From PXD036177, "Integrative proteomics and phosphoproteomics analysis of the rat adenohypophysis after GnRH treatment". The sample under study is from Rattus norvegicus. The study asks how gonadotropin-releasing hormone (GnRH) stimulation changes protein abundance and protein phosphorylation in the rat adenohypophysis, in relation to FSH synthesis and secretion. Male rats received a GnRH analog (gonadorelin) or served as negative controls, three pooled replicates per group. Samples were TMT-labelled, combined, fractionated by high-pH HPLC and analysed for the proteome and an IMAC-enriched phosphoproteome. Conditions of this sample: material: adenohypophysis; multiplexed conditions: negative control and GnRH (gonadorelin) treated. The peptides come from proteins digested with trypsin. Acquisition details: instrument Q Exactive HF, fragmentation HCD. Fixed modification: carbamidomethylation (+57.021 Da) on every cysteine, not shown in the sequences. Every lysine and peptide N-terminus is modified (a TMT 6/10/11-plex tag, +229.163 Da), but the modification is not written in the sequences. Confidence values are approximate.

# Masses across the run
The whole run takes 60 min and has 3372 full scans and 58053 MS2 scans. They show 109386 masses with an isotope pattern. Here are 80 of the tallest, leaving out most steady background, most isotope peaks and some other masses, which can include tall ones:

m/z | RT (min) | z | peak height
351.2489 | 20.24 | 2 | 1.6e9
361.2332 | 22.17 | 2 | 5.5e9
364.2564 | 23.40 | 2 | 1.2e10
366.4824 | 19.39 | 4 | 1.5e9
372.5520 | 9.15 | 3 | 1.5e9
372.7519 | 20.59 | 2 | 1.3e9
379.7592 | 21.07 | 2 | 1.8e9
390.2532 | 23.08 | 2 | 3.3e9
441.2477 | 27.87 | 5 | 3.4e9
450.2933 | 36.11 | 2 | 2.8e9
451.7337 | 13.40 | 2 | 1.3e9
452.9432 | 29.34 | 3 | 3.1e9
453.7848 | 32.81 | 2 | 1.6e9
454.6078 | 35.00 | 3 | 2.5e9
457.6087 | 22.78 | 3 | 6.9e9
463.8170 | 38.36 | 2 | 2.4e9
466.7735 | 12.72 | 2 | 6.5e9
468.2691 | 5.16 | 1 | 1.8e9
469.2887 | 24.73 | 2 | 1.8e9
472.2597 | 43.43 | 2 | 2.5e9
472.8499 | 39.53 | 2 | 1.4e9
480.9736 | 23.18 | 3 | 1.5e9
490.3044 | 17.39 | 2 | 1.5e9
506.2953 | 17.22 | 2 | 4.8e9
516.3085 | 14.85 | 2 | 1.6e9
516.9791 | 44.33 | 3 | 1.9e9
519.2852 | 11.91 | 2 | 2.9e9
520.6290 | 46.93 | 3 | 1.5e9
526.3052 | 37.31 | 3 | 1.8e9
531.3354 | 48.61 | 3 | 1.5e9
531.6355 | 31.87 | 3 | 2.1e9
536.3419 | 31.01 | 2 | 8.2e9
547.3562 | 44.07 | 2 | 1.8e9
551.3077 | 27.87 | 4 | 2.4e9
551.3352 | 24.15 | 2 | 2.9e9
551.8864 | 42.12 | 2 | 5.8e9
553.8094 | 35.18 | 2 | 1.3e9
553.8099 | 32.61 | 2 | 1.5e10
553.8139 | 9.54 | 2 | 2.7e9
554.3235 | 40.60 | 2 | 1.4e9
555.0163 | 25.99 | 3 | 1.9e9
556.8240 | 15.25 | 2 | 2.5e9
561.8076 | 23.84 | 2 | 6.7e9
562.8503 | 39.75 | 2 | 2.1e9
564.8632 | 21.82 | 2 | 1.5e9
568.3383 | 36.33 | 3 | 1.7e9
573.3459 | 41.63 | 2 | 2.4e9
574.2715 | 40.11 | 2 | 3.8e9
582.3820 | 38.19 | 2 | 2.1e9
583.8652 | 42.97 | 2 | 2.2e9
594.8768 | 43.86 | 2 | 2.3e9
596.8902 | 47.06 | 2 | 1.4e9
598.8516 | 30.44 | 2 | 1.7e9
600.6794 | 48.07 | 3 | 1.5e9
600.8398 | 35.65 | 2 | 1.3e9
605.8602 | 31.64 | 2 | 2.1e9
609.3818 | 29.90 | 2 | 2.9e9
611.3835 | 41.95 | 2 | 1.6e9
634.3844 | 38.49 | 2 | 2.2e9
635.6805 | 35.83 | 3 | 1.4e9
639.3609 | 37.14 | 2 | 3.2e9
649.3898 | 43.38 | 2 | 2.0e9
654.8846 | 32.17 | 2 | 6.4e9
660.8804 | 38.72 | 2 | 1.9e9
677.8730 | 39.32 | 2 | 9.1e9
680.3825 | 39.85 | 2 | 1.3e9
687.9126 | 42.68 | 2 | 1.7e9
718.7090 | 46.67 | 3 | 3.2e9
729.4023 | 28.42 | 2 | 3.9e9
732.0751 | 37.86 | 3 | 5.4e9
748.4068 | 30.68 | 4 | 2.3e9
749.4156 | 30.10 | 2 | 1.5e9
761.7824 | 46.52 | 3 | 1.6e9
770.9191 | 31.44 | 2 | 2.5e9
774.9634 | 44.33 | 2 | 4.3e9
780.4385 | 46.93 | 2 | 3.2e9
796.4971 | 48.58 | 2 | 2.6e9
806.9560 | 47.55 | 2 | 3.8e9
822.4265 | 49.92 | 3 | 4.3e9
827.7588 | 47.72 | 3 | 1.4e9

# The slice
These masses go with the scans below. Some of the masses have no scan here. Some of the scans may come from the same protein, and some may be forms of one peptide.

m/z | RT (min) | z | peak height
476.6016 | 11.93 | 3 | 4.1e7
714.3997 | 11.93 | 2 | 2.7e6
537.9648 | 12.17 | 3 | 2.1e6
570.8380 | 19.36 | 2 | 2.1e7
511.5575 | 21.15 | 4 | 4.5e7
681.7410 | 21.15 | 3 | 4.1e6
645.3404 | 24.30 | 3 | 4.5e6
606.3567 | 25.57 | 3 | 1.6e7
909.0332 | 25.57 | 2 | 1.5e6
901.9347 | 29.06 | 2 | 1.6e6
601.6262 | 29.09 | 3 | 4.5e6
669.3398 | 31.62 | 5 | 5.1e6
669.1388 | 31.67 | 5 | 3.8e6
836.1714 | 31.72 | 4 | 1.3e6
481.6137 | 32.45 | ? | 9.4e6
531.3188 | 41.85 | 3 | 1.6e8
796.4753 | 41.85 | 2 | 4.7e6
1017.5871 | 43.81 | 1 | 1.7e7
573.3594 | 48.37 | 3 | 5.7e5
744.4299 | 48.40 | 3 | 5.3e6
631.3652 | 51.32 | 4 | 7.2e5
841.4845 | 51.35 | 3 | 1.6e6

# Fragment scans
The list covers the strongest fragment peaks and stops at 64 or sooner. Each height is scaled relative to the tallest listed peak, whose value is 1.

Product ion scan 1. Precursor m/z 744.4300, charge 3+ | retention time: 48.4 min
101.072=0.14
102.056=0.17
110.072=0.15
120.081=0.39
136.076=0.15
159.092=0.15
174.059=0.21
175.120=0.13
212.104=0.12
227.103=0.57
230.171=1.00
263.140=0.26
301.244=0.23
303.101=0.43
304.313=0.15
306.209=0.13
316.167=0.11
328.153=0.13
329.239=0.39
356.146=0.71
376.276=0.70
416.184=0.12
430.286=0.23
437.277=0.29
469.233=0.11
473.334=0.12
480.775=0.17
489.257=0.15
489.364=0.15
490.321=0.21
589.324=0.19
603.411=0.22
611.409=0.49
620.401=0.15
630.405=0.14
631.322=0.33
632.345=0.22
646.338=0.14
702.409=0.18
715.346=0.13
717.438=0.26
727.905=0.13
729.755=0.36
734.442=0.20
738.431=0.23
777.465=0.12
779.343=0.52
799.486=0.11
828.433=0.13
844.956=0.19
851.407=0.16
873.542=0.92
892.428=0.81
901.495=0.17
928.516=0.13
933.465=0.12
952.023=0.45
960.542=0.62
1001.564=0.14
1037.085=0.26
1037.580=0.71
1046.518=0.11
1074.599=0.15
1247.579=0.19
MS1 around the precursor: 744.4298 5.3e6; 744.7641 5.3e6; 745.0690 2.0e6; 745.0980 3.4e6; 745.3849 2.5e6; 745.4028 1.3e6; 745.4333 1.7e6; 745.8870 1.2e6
Peak labels: nothing assigned
Plausible peptides: not identified

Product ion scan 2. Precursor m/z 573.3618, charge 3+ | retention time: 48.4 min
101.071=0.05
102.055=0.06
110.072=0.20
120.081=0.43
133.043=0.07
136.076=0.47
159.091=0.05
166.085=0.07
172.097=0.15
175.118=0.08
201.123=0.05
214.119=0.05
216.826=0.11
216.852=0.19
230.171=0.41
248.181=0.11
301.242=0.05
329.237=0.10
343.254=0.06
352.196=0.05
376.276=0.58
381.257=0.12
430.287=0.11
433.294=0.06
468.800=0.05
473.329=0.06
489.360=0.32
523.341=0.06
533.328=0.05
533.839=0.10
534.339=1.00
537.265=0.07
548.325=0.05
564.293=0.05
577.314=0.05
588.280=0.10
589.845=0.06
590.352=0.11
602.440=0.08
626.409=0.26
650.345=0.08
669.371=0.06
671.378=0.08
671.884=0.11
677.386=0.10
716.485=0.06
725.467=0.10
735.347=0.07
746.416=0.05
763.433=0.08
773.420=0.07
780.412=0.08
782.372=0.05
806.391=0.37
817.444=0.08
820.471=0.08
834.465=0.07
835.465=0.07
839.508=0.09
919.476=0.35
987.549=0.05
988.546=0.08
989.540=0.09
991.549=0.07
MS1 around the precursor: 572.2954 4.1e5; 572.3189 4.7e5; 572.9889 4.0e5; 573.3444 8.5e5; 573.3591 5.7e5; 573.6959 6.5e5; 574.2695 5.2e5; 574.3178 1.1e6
Peak labels:
| m/z | ion |
|---|---|
| 376.276 | y1 +K |
| 489.360 | y2 +L |
| 602.440 | y3 +L |
| 716.485 | y4 +N |
| 430.287 | b2 +SL |
| 626.409 | b4 +PV |
| 725.467 | b5 +V |
| 839.508 | b6 +N |
| 136.076 | immonium Y |
| 230.171 | whole tag |
Plausible peptides:
1. SLPVVNYNLLK [98%]
Protein: Rho GTPase-activating protein 24 (Arhgap24, Q5U2Z7)

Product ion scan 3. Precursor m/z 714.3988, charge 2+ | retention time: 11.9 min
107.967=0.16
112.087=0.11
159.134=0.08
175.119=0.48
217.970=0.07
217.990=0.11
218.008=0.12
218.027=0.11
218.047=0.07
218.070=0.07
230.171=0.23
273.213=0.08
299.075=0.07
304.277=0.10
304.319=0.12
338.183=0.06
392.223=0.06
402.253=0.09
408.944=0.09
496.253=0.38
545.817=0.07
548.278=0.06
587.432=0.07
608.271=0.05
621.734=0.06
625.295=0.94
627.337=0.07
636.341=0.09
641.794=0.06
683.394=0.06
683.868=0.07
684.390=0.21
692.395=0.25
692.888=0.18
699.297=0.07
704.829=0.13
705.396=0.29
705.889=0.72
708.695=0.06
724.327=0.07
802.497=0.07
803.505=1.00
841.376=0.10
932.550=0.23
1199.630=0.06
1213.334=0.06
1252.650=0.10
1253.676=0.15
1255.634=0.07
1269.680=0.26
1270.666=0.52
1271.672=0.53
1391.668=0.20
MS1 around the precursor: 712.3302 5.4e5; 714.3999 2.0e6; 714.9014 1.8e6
Peak labels:
| m/z | ion |
|---|---|
| 175.119 | y1 +R |
| 338.183 | y2 +Y |
| 496.253 | y4 +GT |
| 625.295 | y5 +E |
| 841.376 | y7 +TD |
| 587.432 | b1 +K |
| 803.505 | b3 +TD |
| 932.550 | b4 +E |
| 545.817 | b6++ +GT |
| 1253.676 | b7 +Y |
| 627.337 | b7++ |
| 608.271 | y5-NH3 |
| 705.396 | parent-H2O++ |
| 705.889 | parent-NH3++ |
| 112.087 | immonium R-NH3 |
| 230.171 | whole tag |
Plausible peptides:
1. KTDEGTYR [95%]
Protein: Neural cell adhesion molecule 1 (Ncam1, A0A8I6ACD2)

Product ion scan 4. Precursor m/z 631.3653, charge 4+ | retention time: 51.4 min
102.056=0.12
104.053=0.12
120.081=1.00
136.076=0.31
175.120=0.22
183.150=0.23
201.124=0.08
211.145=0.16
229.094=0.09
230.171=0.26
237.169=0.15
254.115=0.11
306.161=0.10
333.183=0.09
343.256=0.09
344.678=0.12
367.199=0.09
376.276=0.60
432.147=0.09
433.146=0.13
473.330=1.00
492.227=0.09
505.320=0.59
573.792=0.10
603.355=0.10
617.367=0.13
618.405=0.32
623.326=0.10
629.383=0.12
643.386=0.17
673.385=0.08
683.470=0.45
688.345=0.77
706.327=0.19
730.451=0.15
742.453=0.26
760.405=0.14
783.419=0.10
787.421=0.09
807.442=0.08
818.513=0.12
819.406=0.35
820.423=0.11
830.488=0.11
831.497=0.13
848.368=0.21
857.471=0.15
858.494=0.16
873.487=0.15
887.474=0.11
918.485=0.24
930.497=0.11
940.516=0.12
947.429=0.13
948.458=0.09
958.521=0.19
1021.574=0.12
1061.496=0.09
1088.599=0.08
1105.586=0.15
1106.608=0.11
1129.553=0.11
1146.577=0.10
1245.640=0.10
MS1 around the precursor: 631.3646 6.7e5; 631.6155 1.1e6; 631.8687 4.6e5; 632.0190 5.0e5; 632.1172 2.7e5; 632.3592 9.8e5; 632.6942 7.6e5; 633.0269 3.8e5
Peak labels:
| m/z | ion |
|---|---|
| 376.276 | y1 +K |
| 473.330 | y2 +P |
| 237.169 | y2++ |
| 683.470 | y4 +PL |
| 706.327 | b4 |
| 819.406 | b5 +L |
| 918.485 | b6 +V |
| 1146.577 | b8 +NN |
| 1245.640 | b9 +V |
| 1129.553 | b8-NH3 |
| 102.056 | immonium E |
| 104.053 | immonium M |
| 230.171 | whole tag |
Plausible peptides:
1. MEDTLVNNVPLPSSLPLPK [90%]
Protein: Proline-rich coiled-coil 2C (Prrc2c, A0ABK0LXS5)
Likely co-fragmented peptide: LWNVDTFVPVGEMR (3+), giving y1 175.120, y2 306.161, y4 492.227, y6 688.345, y7 787.421, b5 857.471, b6 958.521, b7 1105.586

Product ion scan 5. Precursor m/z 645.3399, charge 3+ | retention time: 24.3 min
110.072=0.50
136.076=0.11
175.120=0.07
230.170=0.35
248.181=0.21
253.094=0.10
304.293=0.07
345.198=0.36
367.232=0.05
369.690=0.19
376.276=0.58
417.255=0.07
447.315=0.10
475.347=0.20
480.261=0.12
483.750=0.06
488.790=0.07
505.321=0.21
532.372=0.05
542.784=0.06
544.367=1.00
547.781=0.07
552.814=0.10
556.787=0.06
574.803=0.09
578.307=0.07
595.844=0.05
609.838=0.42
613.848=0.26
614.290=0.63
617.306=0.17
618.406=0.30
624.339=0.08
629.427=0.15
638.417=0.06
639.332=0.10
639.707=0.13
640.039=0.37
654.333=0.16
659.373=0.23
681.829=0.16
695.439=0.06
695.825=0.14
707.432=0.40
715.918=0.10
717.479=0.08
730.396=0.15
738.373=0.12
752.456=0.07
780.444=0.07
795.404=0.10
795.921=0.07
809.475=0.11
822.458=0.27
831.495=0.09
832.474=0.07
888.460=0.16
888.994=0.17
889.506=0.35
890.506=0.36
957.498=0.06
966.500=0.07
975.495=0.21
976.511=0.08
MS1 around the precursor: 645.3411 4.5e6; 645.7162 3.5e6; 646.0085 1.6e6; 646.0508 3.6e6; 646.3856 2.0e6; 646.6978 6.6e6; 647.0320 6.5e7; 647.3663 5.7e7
Peak labels:
| m/z | ion |
|---|---|
| 376.276 | y1 +K |
| 447.315 | y2 +A |
| 544.367 | y3 +P |
| 707.432 | y4 +Y |
| 822.458 | y5 +D |
| 480.261 | y6++ +H |
| 795.404 | y14++ |
| 345.198 | b1 +N(deam) |
| 617.306 | b5 |
| 730.396 | b6 +L |
| 888.460 | b8 +TG |
| 975.495 | b9 +S |
| 556.787 | b10++ +H |
| 614.290 | b11++ +D |
| 695.825 | b12++ +Y |
| 957.498 | b9-H2O |
| 547.781 | b10-H2O++ |
| 639.332 | parent-H2O+++ |
| 253.094 | int(HD) |
| 110.072 | immonium H |
| 136.076 | immonium Y |
| 230.170 | whole tag |
Plausible peptides:
1. N(deam)GSGALTGSHDYPAK [99%]
Protein: KH homology domain-containing protein 4 (Khdc4, A6J698)

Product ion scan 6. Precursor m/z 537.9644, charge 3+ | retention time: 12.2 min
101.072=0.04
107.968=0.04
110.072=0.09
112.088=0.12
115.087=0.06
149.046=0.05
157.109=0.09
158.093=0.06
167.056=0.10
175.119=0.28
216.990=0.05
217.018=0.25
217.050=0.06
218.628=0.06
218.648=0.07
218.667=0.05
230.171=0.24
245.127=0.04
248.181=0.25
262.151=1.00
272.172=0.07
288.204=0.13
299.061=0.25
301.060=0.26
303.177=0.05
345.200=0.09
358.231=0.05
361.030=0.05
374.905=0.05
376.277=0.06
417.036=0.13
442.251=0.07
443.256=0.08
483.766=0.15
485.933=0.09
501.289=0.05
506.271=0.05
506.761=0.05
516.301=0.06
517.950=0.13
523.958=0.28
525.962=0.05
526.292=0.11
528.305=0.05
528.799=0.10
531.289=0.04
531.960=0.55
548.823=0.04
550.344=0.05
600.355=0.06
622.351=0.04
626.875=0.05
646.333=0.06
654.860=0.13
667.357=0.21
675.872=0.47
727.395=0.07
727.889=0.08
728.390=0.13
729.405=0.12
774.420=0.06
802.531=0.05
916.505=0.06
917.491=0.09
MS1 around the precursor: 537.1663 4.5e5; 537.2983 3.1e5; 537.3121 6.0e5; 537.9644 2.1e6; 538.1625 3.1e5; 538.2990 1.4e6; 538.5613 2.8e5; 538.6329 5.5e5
Peak labels:
| m/z | ion |
|---|---|
| 175.119 | y1 +R |
| 262.151 | y2 +S |
| 727.395 | y6 |
| 442.251 | y7++ +R |
| 506.761 | y8++ +E |
| 345.200 | b1 +D |
| 501.289 | b3 +VG |
| 600.355 | b4 +V |
| 729.405 | b5 +E |
| 443.256 | b6++ +R |
| 675.872 | b10++ |
| 157.109 | y1-H2O |
| 158.093 | y1-NH3 |
| 245.127 | y2-NH3 |
| 667.357 | b10-NH3++ |
| 531.960 | parent-H2O+++ |
| 112.088 | immonium R-NH3 |
| 230.171 | whole tag |
Plausible peptides:
1. DVGVERPRPDSR [99%]
Protein: Proline-rich coiled-coil 2C (Prrc2c, A0ABK0LXS5)

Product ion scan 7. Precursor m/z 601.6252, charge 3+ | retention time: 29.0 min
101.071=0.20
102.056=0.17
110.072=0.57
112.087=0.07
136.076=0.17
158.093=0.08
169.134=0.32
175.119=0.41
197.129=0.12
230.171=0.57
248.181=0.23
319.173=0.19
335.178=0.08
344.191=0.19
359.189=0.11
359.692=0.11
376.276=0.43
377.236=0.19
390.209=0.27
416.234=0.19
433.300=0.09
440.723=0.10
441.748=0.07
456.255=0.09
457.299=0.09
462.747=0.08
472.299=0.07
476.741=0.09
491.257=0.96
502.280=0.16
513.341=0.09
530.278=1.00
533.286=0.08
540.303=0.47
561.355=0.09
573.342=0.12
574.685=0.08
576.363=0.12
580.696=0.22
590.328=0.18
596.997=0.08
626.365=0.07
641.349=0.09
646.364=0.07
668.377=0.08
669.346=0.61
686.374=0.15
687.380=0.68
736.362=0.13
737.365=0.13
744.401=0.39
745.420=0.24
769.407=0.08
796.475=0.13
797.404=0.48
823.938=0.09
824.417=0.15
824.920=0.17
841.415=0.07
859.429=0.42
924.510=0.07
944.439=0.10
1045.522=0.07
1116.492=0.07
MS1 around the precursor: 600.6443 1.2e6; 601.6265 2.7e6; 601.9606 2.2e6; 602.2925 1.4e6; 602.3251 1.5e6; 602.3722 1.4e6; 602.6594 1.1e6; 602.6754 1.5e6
Peak labels:
| m/z | ion |
|---|---|
| 175.119 | y1 +R |
| 319.173 | y3 +GS |
| 390.209 | y4 +A |
| 491.257 | y5 +T |
| 590.328 | y6 +V |
| 687.380 | y7 +P |
| 344.191 | y7++ |
| 744.401 | y8 +G |
| 859.429 | y9 +N(deam) |
| 377.236 | b1 +F |
| 540.303 | b2 +Y |
| 669.346 | b3 +E |
| 797.404 | b4 +Q |
| 944.439 | b5 +M(ox) |
| 1116.492 | b7 +N(deam)G |
| 158.093 | y1-NH3 |
| 841.415 | y9-H2O |
| 641.349 | a3 |
| 769.407 | a4 |
| 169.134 | int(PV-CO) |
| 197.129 | int(PV) |
| 101.071 | immonium Q |
| 102.056 | immonium E |
| 112.087 | immonium R-NH3 |
| 136.076 | immonium Y |
| 230.171 | whole tag |
Plausible peptides:
1. FYEQM(ox)N(deam)GPVTAGSR [99%]
Protein: Pyrroline-5-carboxylate reductase 3 (Pycr3, A0A8I5Y6S6)

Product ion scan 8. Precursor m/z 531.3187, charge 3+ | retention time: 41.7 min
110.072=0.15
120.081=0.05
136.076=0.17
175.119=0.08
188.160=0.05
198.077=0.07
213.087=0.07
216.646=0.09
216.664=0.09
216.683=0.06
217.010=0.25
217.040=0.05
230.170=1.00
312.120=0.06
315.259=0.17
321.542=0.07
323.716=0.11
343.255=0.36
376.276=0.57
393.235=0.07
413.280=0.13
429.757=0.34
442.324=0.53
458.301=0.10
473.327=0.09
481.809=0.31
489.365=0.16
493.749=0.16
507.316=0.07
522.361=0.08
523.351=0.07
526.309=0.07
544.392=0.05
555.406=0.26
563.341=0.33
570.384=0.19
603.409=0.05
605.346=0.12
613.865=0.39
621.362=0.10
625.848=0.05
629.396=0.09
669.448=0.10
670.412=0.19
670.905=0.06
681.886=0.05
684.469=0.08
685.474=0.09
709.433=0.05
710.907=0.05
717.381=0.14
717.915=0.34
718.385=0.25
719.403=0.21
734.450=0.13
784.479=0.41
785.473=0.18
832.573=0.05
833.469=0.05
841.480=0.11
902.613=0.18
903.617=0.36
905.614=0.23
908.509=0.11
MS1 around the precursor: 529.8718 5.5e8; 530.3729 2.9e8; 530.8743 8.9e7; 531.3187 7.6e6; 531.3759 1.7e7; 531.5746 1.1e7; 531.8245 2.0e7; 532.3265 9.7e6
Peak labels:
| m/z | ion |
|---|---|
| 376.276 | y1 +K |
| 507.316 | y2 +M |
| 621.362 | y3 +N |
| 734.450 | y4 +L |
| 343.255 | b1 +L |
| 323.716 | b3++ +FR |
| 429.757 | b5++ +PD |
| 629.396 | b3-NH3 |
| 841.480 | b5-NH3 |
| 315.259 | a1 |
| 120.081 | immonium F |
| 230.170 | whole tag |
Plausible peptides:
1. LFRPDLNMK [99%]
Protein: Branched-chain-amino-acid aminotransferase, cytosolic (Bcat1, P54690)
Likely co-fragmented peptide: LVINDLTYHVRPPK (4+), giving b2 442.324, y2 473.327, b3 555.406, y3 570.384, b4 669.448, b5 784.479

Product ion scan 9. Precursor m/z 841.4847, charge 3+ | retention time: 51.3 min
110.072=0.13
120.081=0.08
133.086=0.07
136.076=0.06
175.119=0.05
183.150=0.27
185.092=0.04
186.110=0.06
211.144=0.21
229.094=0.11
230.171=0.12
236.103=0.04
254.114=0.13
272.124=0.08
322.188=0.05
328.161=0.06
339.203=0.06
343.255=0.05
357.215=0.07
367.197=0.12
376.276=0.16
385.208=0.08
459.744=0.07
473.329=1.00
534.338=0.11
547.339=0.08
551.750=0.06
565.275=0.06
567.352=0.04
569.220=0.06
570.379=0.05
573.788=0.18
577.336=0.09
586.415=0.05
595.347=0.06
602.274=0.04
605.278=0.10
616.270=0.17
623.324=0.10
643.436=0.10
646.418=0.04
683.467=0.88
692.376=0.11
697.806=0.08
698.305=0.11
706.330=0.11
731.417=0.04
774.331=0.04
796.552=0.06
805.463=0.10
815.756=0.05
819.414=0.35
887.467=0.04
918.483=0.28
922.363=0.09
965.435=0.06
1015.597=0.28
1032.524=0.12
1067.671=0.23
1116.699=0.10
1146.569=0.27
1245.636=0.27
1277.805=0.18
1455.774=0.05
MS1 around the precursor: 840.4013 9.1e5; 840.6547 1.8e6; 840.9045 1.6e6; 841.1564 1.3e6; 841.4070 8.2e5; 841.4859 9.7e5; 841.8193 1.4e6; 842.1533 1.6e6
Same neutral mass as scan 4, at another charge and at about the same time. Recurring here: that scan's b4, b5, b6, b8, b9, y1, y2 and y4.
Peak labels:
| m/z | ion |
|---|---|
| 376.276 | y1 +K |
| 473.329 | y2 +P |
| 586.415 | y3 +L |
| 683.467 | y4 +P |
| 796.552 | y5 +L |
| 1067.671 | y8 +PSS |
| 534.338 | y8++ |
| 1277.805 | y10 +PL |
| 605.278 | b3 +MED |
| 706.330 | b4 +T |
| 819.414 | b5 +L |
| 918.483 | b6 +V |
| 1032.524 | b7 +N |
| 1146.569 | b8 +N |
| 1245.636 | b9 +V |
| 1455.774 | b11 +PL |
| 183.150 | int(PL-CO) |
| 185.092 | int(PS) |
| 211.144 | int(PL) |
| 229.094 | int(NN) |
| 254.114 | int(PSS-H2O) |
| 272.124 | int(PSS) |
| 328.161 | int(VNN) |
| 385.208 | int(LPSS) |
| 595.347 | int(PLPSSL) |
| 230.171 | whole tag |
Plausible peptides:
1. MEDTLVNNVPLPSSLPLPK [99%]
Protein: Proline-rich coiled-coil 2C (Prrc2c, A0ABK0LXS5)

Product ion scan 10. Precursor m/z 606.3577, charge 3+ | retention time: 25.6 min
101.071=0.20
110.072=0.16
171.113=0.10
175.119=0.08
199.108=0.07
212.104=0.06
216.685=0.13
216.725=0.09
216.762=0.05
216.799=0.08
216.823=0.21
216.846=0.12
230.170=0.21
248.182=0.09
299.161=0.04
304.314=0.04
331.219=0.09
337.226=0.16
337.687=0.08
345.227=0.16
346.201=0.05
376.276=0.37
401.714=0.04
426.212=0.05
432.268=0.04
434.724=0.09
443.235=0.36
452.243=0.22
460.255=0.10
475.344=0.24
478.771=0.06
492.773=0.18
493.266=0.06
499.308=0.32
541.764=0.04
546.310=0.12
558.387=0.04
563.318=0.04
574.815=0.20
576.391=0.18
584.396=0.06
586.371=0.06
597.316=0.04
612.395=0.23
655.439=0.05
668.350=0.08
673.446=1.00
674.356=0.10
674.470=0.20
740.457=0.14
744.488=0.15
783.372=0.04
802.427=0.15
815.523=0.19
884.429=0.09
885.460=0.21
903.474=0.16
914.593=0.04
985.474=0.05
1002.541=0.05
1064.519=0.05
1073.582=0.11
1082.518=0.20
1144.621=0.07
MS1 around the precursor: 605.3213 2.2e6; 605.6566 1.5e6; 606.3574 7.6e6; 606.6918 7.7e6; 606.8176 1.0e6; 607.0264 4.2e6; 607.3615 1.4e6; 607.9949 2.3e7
Peak labels:
| m/z | ion |
|---|---|
| 376.276 | y1 +K |
| 475.344 | y2 +V |
| 576.391 | y3 +T |
| 673.446 | y4 +P |
| 337.226 | y4++ |
| 744.488 | y5 +A |
| 815.523 | y6 +A |
| 914.593 | y7 +V |
| 331.219 | b1 +T |
| 432.268 | b2 +T |
| 546.310 | b3 +N |
| 802.427 | b5 +QQ |
| 903.474 | b6 +T |
| 1002.541 | b7 +V |
| 1073.582 | b8 +A |
| 1144.621 | b9 +A |
| 558.387 | y3-H2O |
| 655.439 | y4-H2O |
| 885.460 | b6-H2O |
| 171.113 | int(VA) |
| 199.108 | int(PT) |
| 101.071 | immonium Q |
| 230.170 | whole tag |
Plausible peptides:
1. TTNQQTVAAPTVK [99%]
Protein: Proline-rich coiled-coil 2C (Prrc2c, A0ABK0LXS5)

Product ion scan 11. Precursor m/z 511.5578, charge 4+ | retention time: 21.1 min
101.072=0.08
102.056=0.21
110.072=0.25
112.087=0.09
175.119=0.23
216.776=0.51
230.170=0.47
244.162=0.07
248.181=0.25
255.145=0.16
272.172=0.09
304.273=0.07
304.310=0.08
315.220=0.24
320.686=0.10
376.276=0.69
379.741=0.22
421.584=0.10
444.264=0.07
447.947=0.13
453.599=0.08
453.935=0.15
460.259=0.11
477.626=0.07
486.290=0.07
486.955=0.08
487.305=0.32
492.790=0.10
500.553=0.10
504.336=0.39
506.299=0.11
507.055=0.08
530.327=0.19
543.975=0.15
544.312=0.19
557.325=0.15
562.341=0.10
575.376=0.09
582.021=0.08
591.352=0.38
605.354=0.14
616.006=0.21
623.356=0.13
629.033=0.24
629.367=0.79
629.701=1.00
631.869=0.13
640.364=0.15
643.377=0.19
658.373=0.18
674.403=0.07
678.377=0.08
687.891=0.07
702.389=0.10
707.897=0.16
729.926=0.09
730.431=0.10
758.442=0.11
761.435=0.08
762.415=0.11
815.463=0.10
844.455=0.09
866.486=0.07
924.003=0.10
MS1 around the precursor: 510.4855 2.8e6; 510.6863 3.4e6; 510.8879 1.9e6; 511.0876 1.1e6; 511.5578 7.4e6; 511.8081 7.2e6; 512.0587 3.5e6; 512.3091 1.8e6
Peak labels:
| m/z | ion |
|---|---|
| 175.119 | y1 +R |
| 272.172 | y2 +P |
| 315.220 | y3++ +K |
| 379.741 | y4++ +E |
| 444.264 | y5++ +E |
| 492.790 | y6++ +P |
| 447.947 | y7+++ +K |
| 562.341 | y10+++ +TIE |
| 460.259 | b2 +ET |
| 702.389 | b4 +IE |
| 530.327 | b5++ +K |
| 643.377 | b7++ +PE |
| 707.897 | b8++ +E |
| 591.352 | b9+++ +K |
| 255.145 | y2-NH3 |
| 507.055 | parent-H2O++++ |
| 102.056 | immonium E |
| 112.087 | immonium R-NH3 |
| 230.170 | whole tag |
Plausible peptides:
1. ETIEKPEEKPR [99%]
Protein: Proline-rich coiled-coil 2C (Prrc2c, A0ABK0LXS5)

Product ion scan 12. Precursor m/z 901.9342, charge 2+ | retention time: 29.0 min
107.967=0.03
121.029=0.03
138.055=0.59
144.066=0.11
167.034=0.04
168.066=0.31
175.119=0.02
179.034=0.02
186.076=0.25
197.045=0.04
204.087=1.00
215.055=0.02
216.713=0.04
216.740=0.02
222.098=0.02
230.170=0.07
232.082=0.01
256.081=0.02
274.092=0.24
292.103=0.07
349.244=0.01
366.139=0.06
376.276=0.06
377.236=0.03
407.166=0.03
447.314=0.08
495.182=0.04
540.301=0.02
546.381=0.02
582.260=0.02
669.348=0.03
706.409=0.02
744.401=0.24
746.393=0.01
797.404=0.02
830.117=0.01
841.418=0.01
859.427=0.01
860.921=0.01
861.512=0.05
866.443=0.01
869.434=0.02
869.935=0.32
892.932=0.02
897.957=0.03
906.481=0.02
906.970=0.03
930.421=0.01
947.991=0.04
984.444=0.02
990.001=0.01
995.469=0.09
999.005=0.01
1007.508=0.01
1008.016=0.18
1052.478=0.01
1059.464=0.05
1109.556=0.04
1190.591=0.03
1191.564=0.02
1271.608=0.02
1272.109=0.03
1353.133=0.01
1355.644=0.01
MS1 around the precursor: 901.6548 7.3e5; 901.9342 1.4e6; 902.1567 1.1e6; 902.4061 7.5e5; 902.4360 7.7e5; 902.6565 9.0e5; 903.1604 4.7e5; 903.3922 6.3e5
The same neutral mass as scan 7, in a different charge state and at about the same time. The peaks in common include that scan's b1, b2, b3, b4, y1, y8 and y9.
Peak labels:
| m/z | ion |
|---|---|
| 175.119 | y1 +R |
| 744.401 | y8 |
| 859.427 | y9 +N(deam) |
| 377.236 | b1 +F |
| 540.301 | b2 +Y |
| 669.348 | b3 +E |
| 797.404 | b4 +Q |
| 1059.464 | b6 +M(ox)N(deam) |
| 841.418 | y9-H2O |
| 995.469 | b6-CH4SO |
| 349.244 | a1 |
| 869.935 | parent-CH4SO++ |
| 892.932 | parent-H2O++ |
| 230.170 | whole tag |
Plausible peptides:
1. FYEQM(ox)N(deam)GPVTAGSR [80%]
Protein: Pyrroline-5-carboxylate reductase 3 (Pycr3, A0A8I5Y6S6), if the peptide is right

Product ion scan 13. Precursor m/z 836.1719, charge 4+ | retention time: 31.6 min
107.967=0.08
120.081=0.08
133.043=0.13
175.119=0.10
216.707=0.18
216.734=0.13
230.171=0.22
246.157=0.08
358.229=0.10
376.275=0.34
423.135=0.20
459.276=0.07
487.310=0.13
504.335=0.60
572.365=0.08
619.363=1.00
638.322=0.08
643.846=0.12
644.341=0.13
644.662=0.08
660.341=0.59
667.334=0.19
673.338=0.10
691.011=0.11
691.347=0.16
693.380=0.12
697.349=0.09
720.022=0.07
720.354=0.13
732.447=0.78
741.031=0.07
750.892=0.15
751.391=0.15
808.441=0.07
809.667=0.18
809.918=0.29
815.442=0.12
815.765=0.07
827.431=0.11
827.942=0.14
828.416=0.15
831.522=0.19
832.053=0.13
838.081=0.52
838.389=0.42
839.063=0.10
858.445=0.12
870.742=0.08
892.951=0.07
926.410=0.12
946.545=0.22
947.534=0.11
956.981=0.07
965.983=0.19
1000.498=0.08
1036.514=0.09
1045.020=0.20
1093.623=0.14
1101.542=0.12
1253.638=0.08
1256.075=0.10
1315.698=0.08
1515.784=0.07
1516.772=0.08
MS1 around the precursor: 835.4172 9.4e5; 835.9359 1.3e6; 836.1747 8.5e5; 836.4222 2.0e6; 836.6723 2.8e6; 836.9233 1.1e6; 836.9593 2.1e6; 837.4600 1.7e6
Peak labels:
| m/z | ion |
|---|---|
| 376.275 | y1 +K |
| 504.335 | y2 +Q |
| 619.363 | y3 +D |
| 732.447 | y4 +I |
| 831.522 | y5 +V |
| 946.545 | y6 +D |
| 1093.623 | y7 +F |
| 1253.638 | y8 +C |
| 660.341 | b4 |
| 643.846 | b9++ |
| 693.380 | b10++ +V |
| 750.892 | b11++ +D |
| 858.445 | b13++ +TN |
| 965.983 | b15++ +SQ |
| 673.338 | b16+++ +S |
| 1045.020 | b17++ +A |
| 1256.075 | b20++ +CFD |
| 870.742 | b21+++ +V |
| 487.310 | y2-NH3 |
| 697.349 | y10-H2O++ |
| 892.951 | b14-H2O++ |
| 956.981 | b15-H2O++ |
| 1000.498 | b16-H2O++ |
| 1036.514 | b17-NH3++ |
| 423.135 | int(CFD) |
| 120.081 | immonium F |
| 133.043 | immonium C(cam) |
| 230.171 | whole tag |
| 751.391 | b11++ isotope |
Plausible peptides:
1. SVEDVRPHHVDTNSQSACFDVIDQK [99%]
Protein: Proline-rich coiled-coil 2C (Prrc2c, A0ABK0LXS5)

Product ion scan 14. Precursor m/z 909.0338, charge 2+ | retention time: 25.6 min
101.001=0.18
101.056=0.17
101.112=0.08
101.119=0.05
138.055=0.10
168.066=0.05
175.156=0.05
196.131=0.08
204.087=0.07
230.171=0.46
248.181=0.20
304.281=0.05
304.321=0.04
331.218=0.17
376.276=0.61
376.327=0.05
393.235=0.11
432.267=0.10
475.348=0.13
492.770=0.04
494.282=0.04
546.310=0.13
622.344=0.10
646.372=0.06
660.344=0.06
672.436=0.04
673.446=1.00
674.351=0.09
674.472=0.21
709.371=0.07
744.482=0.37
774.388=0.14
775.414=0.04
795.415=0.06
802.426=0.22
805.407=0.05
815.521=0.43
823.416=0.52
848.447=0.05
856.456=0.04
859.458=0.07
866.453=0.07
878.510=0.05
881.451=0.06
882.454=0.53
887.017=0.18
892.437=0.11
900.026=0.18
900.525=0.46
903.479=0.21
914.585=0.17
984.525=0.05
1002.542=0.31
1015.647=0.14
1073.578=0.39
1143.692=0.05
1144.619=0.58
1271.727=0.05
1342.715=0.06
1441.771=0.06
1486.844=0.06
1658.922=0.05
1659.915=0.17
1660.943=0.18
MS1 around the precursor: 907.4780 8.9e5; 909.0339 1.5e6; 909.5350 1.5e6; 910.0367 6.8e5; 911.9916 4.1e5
The same neutral mass as scan 10, in a different charge state and at about the same time. Shared peaks include scan 10's b8, b9, y1, y2, y4, y5, y6 and y7.
Peak labels:
| m/z | ion |
|---|---|
| 376.276 | y1 +K |
| 475.348 | y2 +V |
| 673.446 | y4 +PT |
| 744.482 | y5 +A |
| 815.521 | y6 +A |
| 914.585 | y7 +V |
| 1015.647 | y8 +T |
| 1143.692 | y9 +Q |
| 1486.844 | y12 +TNQ |
| 331.218 | b1 +T |
| 432.267 | b2 +T |
| 546.310 | b3 +N |
| 802.426 | b5 +QQ |
| 903.479 | b6 +T |
| 1002.542 | b7 +V |
| 1073.578 | b8 +A |
| 1144.619 | b9 +A |
| 1342.715 | b11 +PT |
| 1441.771 | b12 +V |
| 984.525 | b7-H2O |
| 900.026 | parent-H2O++ |
| 900.525 | parent-NH3++ |
| 230.171 | whole tag |
Plausible peptides:
1. TTNQQTVAAPTVK [99%]
Protein: Proline-rich coiled-coil 2C (Prrc2c, A0ABK0LXS5)

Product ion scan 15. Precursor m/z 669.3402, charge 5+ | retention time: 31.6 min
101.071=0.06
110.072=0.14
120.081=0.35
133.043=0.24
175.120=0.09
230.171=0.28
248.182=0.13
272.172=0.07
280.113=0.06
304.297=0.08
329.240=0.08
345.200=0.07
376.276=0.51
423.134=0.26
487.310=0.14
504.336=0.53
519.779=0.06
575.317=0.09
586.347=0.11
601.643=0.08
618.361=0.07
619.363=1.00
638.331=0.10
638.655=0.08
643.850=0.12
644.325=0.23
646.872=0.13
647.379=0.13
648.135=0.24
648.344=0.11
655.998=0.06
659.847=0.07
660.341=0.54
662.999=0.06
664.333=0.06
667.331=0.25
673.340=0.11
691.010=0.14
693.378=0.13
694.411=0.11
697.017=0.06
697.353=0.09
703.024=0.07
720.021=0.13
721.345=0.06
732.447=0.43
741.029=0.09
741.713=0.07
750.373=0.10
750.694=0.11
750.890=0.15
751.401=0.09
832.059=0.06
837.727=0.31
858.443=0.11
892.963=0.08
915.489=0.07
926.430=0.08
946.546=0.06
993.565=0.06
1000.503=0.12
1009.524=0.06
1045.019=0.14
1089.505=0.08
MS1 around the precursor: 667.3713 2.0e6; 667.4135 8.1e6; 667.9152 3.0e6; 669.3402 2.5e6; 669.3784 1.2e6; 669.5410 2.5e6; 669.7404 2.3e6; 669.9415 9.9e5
Peak labels:
| m/z | ion |
|---|---|
| 376.276 | y1 +K |
| 504.336 | y2 +Q |
| 619.363 | y3 +D |
| 732.447 | y4 +I |
| 946.546 | y6 +DV |
| 660.341 | b4 |
| 575.317 | b8++ |
| 643.850 | b9++ +H |
| 693.378 | b10++ +V |
| 750.890 | b11++ +D |
| 858.443 | b13++ +TN |
| 601.643 | b14+++ +S |
| 644.325 | b15+++ +Q |
| 673.340 | b16+++ +S |
| 1045.019 | b17++ +A |
| 697.017 | b17+++ |
| 837.727 | b20+++ +CFD |
| 487.310 | y2-NH3 |
| 697.353 | y10-H2O++ |
| 892.963 | b14-H2O++ |
| 1000.503 | b16-H2O++ |
| 423.134 | int(CFD) |
| 101.071 | immonium Q |
| 110.072 | immonium H |
| 120.081 | immonium F |
| 133.043 | immonium C(cam) |
| 230.171 | whole tag |
Plausible peptides:
1. SVEDVRPHHVDTNSQSACFDVIDQK selected as M+1 [99%]
Protein: Proline-rich coiled-coil 2C (Prrc2c, A0ABK0LXS5)

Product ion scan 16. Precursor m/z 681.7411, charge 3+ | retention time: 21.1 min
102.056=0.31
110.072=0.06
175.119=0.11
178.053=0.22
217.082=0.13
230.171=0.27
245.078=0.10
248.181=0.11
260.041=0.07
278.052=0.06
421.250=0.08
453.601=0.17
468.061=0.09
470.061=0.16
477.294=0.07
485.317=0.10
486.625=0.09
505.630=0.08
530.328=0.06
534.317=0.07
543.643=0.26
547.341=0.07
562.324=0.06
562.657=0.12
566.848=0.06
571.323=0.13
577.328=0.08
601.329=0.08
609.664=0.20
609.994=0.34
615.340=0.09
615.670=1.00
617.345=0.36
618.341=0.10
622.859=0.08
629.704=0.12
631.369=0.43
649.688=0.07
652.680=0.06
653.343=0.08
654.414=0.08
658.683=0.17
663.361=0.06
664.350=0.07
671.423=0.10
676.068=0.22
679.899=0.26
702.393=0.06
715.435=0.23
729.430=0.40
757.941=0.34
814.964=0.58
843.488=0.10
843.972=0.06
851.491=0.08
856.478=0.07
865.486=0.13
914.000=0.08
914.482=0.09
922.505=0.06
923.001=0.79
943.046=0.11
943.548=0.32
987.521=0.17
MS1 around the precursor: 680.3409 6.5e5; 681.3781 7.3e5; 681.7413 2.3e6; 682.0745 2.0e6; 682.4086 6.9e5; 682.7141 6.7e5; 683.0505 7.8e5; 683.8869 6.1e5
Same neutral mass as scan 11, in a different charge state and at about the same time. Shared peaks include that scan's b4, b5++ and y1.
Peak labels:
| m/z | ion |
|---|---|
| 175.119 | y1 +R |
| 671.423 | y7++ |
| 702.393 | b4 |
| 530.328 | b5++ +K |
| 676.068 | parent-NH3+++ |
| 102.056 | immonium E |
| 230.171 | whole tag |
Plausible peptides:
1. ETIEKPEEKPR [90%]
Protein: Proline-rich coiled-coil 2C (Prrc2c, A0ABK0LXS5)

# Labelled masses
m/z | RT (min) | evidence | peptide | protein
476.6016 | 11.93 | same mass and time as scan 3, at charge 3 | KTDEGTYR | Ncam1
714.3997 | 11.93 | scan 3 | KTDEGTYR | Ncam1
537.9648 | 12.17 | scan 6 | DVGVERPRPDSR | Prrc2c
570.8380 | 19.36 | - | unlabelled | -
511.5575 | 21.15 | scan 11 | ETIEKPEEKPR | Prrc2c
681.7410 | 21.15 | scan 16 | ETIEKPEEKPR | Prrc2c
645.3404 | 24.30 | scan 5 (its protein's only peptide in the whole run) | N(deam)GSGALTGSHDYPAK | Khdc4 (rests on one peptide)
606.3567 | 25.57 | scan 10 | TTNQQTVAAPTVK | Prrc2c
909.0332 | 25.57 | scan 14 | TTNQQTVAAPTVK | Prrc2c
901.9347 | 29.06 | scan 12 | FYEQM(ox)N(deam)GPVTAGSR (uncertain) | Pycr3, if the peptide is right
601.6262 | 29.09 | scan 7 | FYEQM(ox)N(deam)GPVTAGSR | Pycr3
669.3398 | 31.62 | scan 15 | SVEDVRPHHVDTNSQSACFDVIDQK selected as M+1 | Prrc2c
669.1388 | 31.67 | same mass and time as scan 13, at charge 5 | SVEDVRPHHVDTNSQSACFDVIDQK | Prrc2c
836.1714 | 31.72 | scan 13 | SVEDVRPHHVDTNSQSACFDVIDQK | Prrc2c
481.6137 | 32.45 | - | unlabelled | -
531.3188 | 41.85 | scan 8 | LFRPDLNMK | Bcat1
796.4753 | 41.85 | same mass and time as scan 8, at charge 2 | LFRPDLNMK | Bcat1
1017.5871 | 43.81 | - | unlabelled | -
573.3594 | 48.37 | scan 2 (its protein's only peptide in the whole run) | SLPVVNYNLLK | Arhgap24 (rests on one peptide)
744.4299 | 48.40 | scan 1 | unlabelled | -
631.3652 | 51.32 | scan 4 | MEDTLVNNVPLPSSLPLPK | Prrc2c
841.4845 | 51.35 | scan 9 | MEDTLVNNVPLPSSLPLPK | Prrc2c

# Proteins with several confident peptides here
- Scans 4, 6, 9, 10, 11, 13, 14, 15 and 16: 5 peptides of Proline-rich coiled-coil 2C (Prrc2c, A0ABK0LXS5). These scans cover residues 869-893, 949-959, 1108-1120, 1132-1143 and 2172-2190 of its 2864 residues.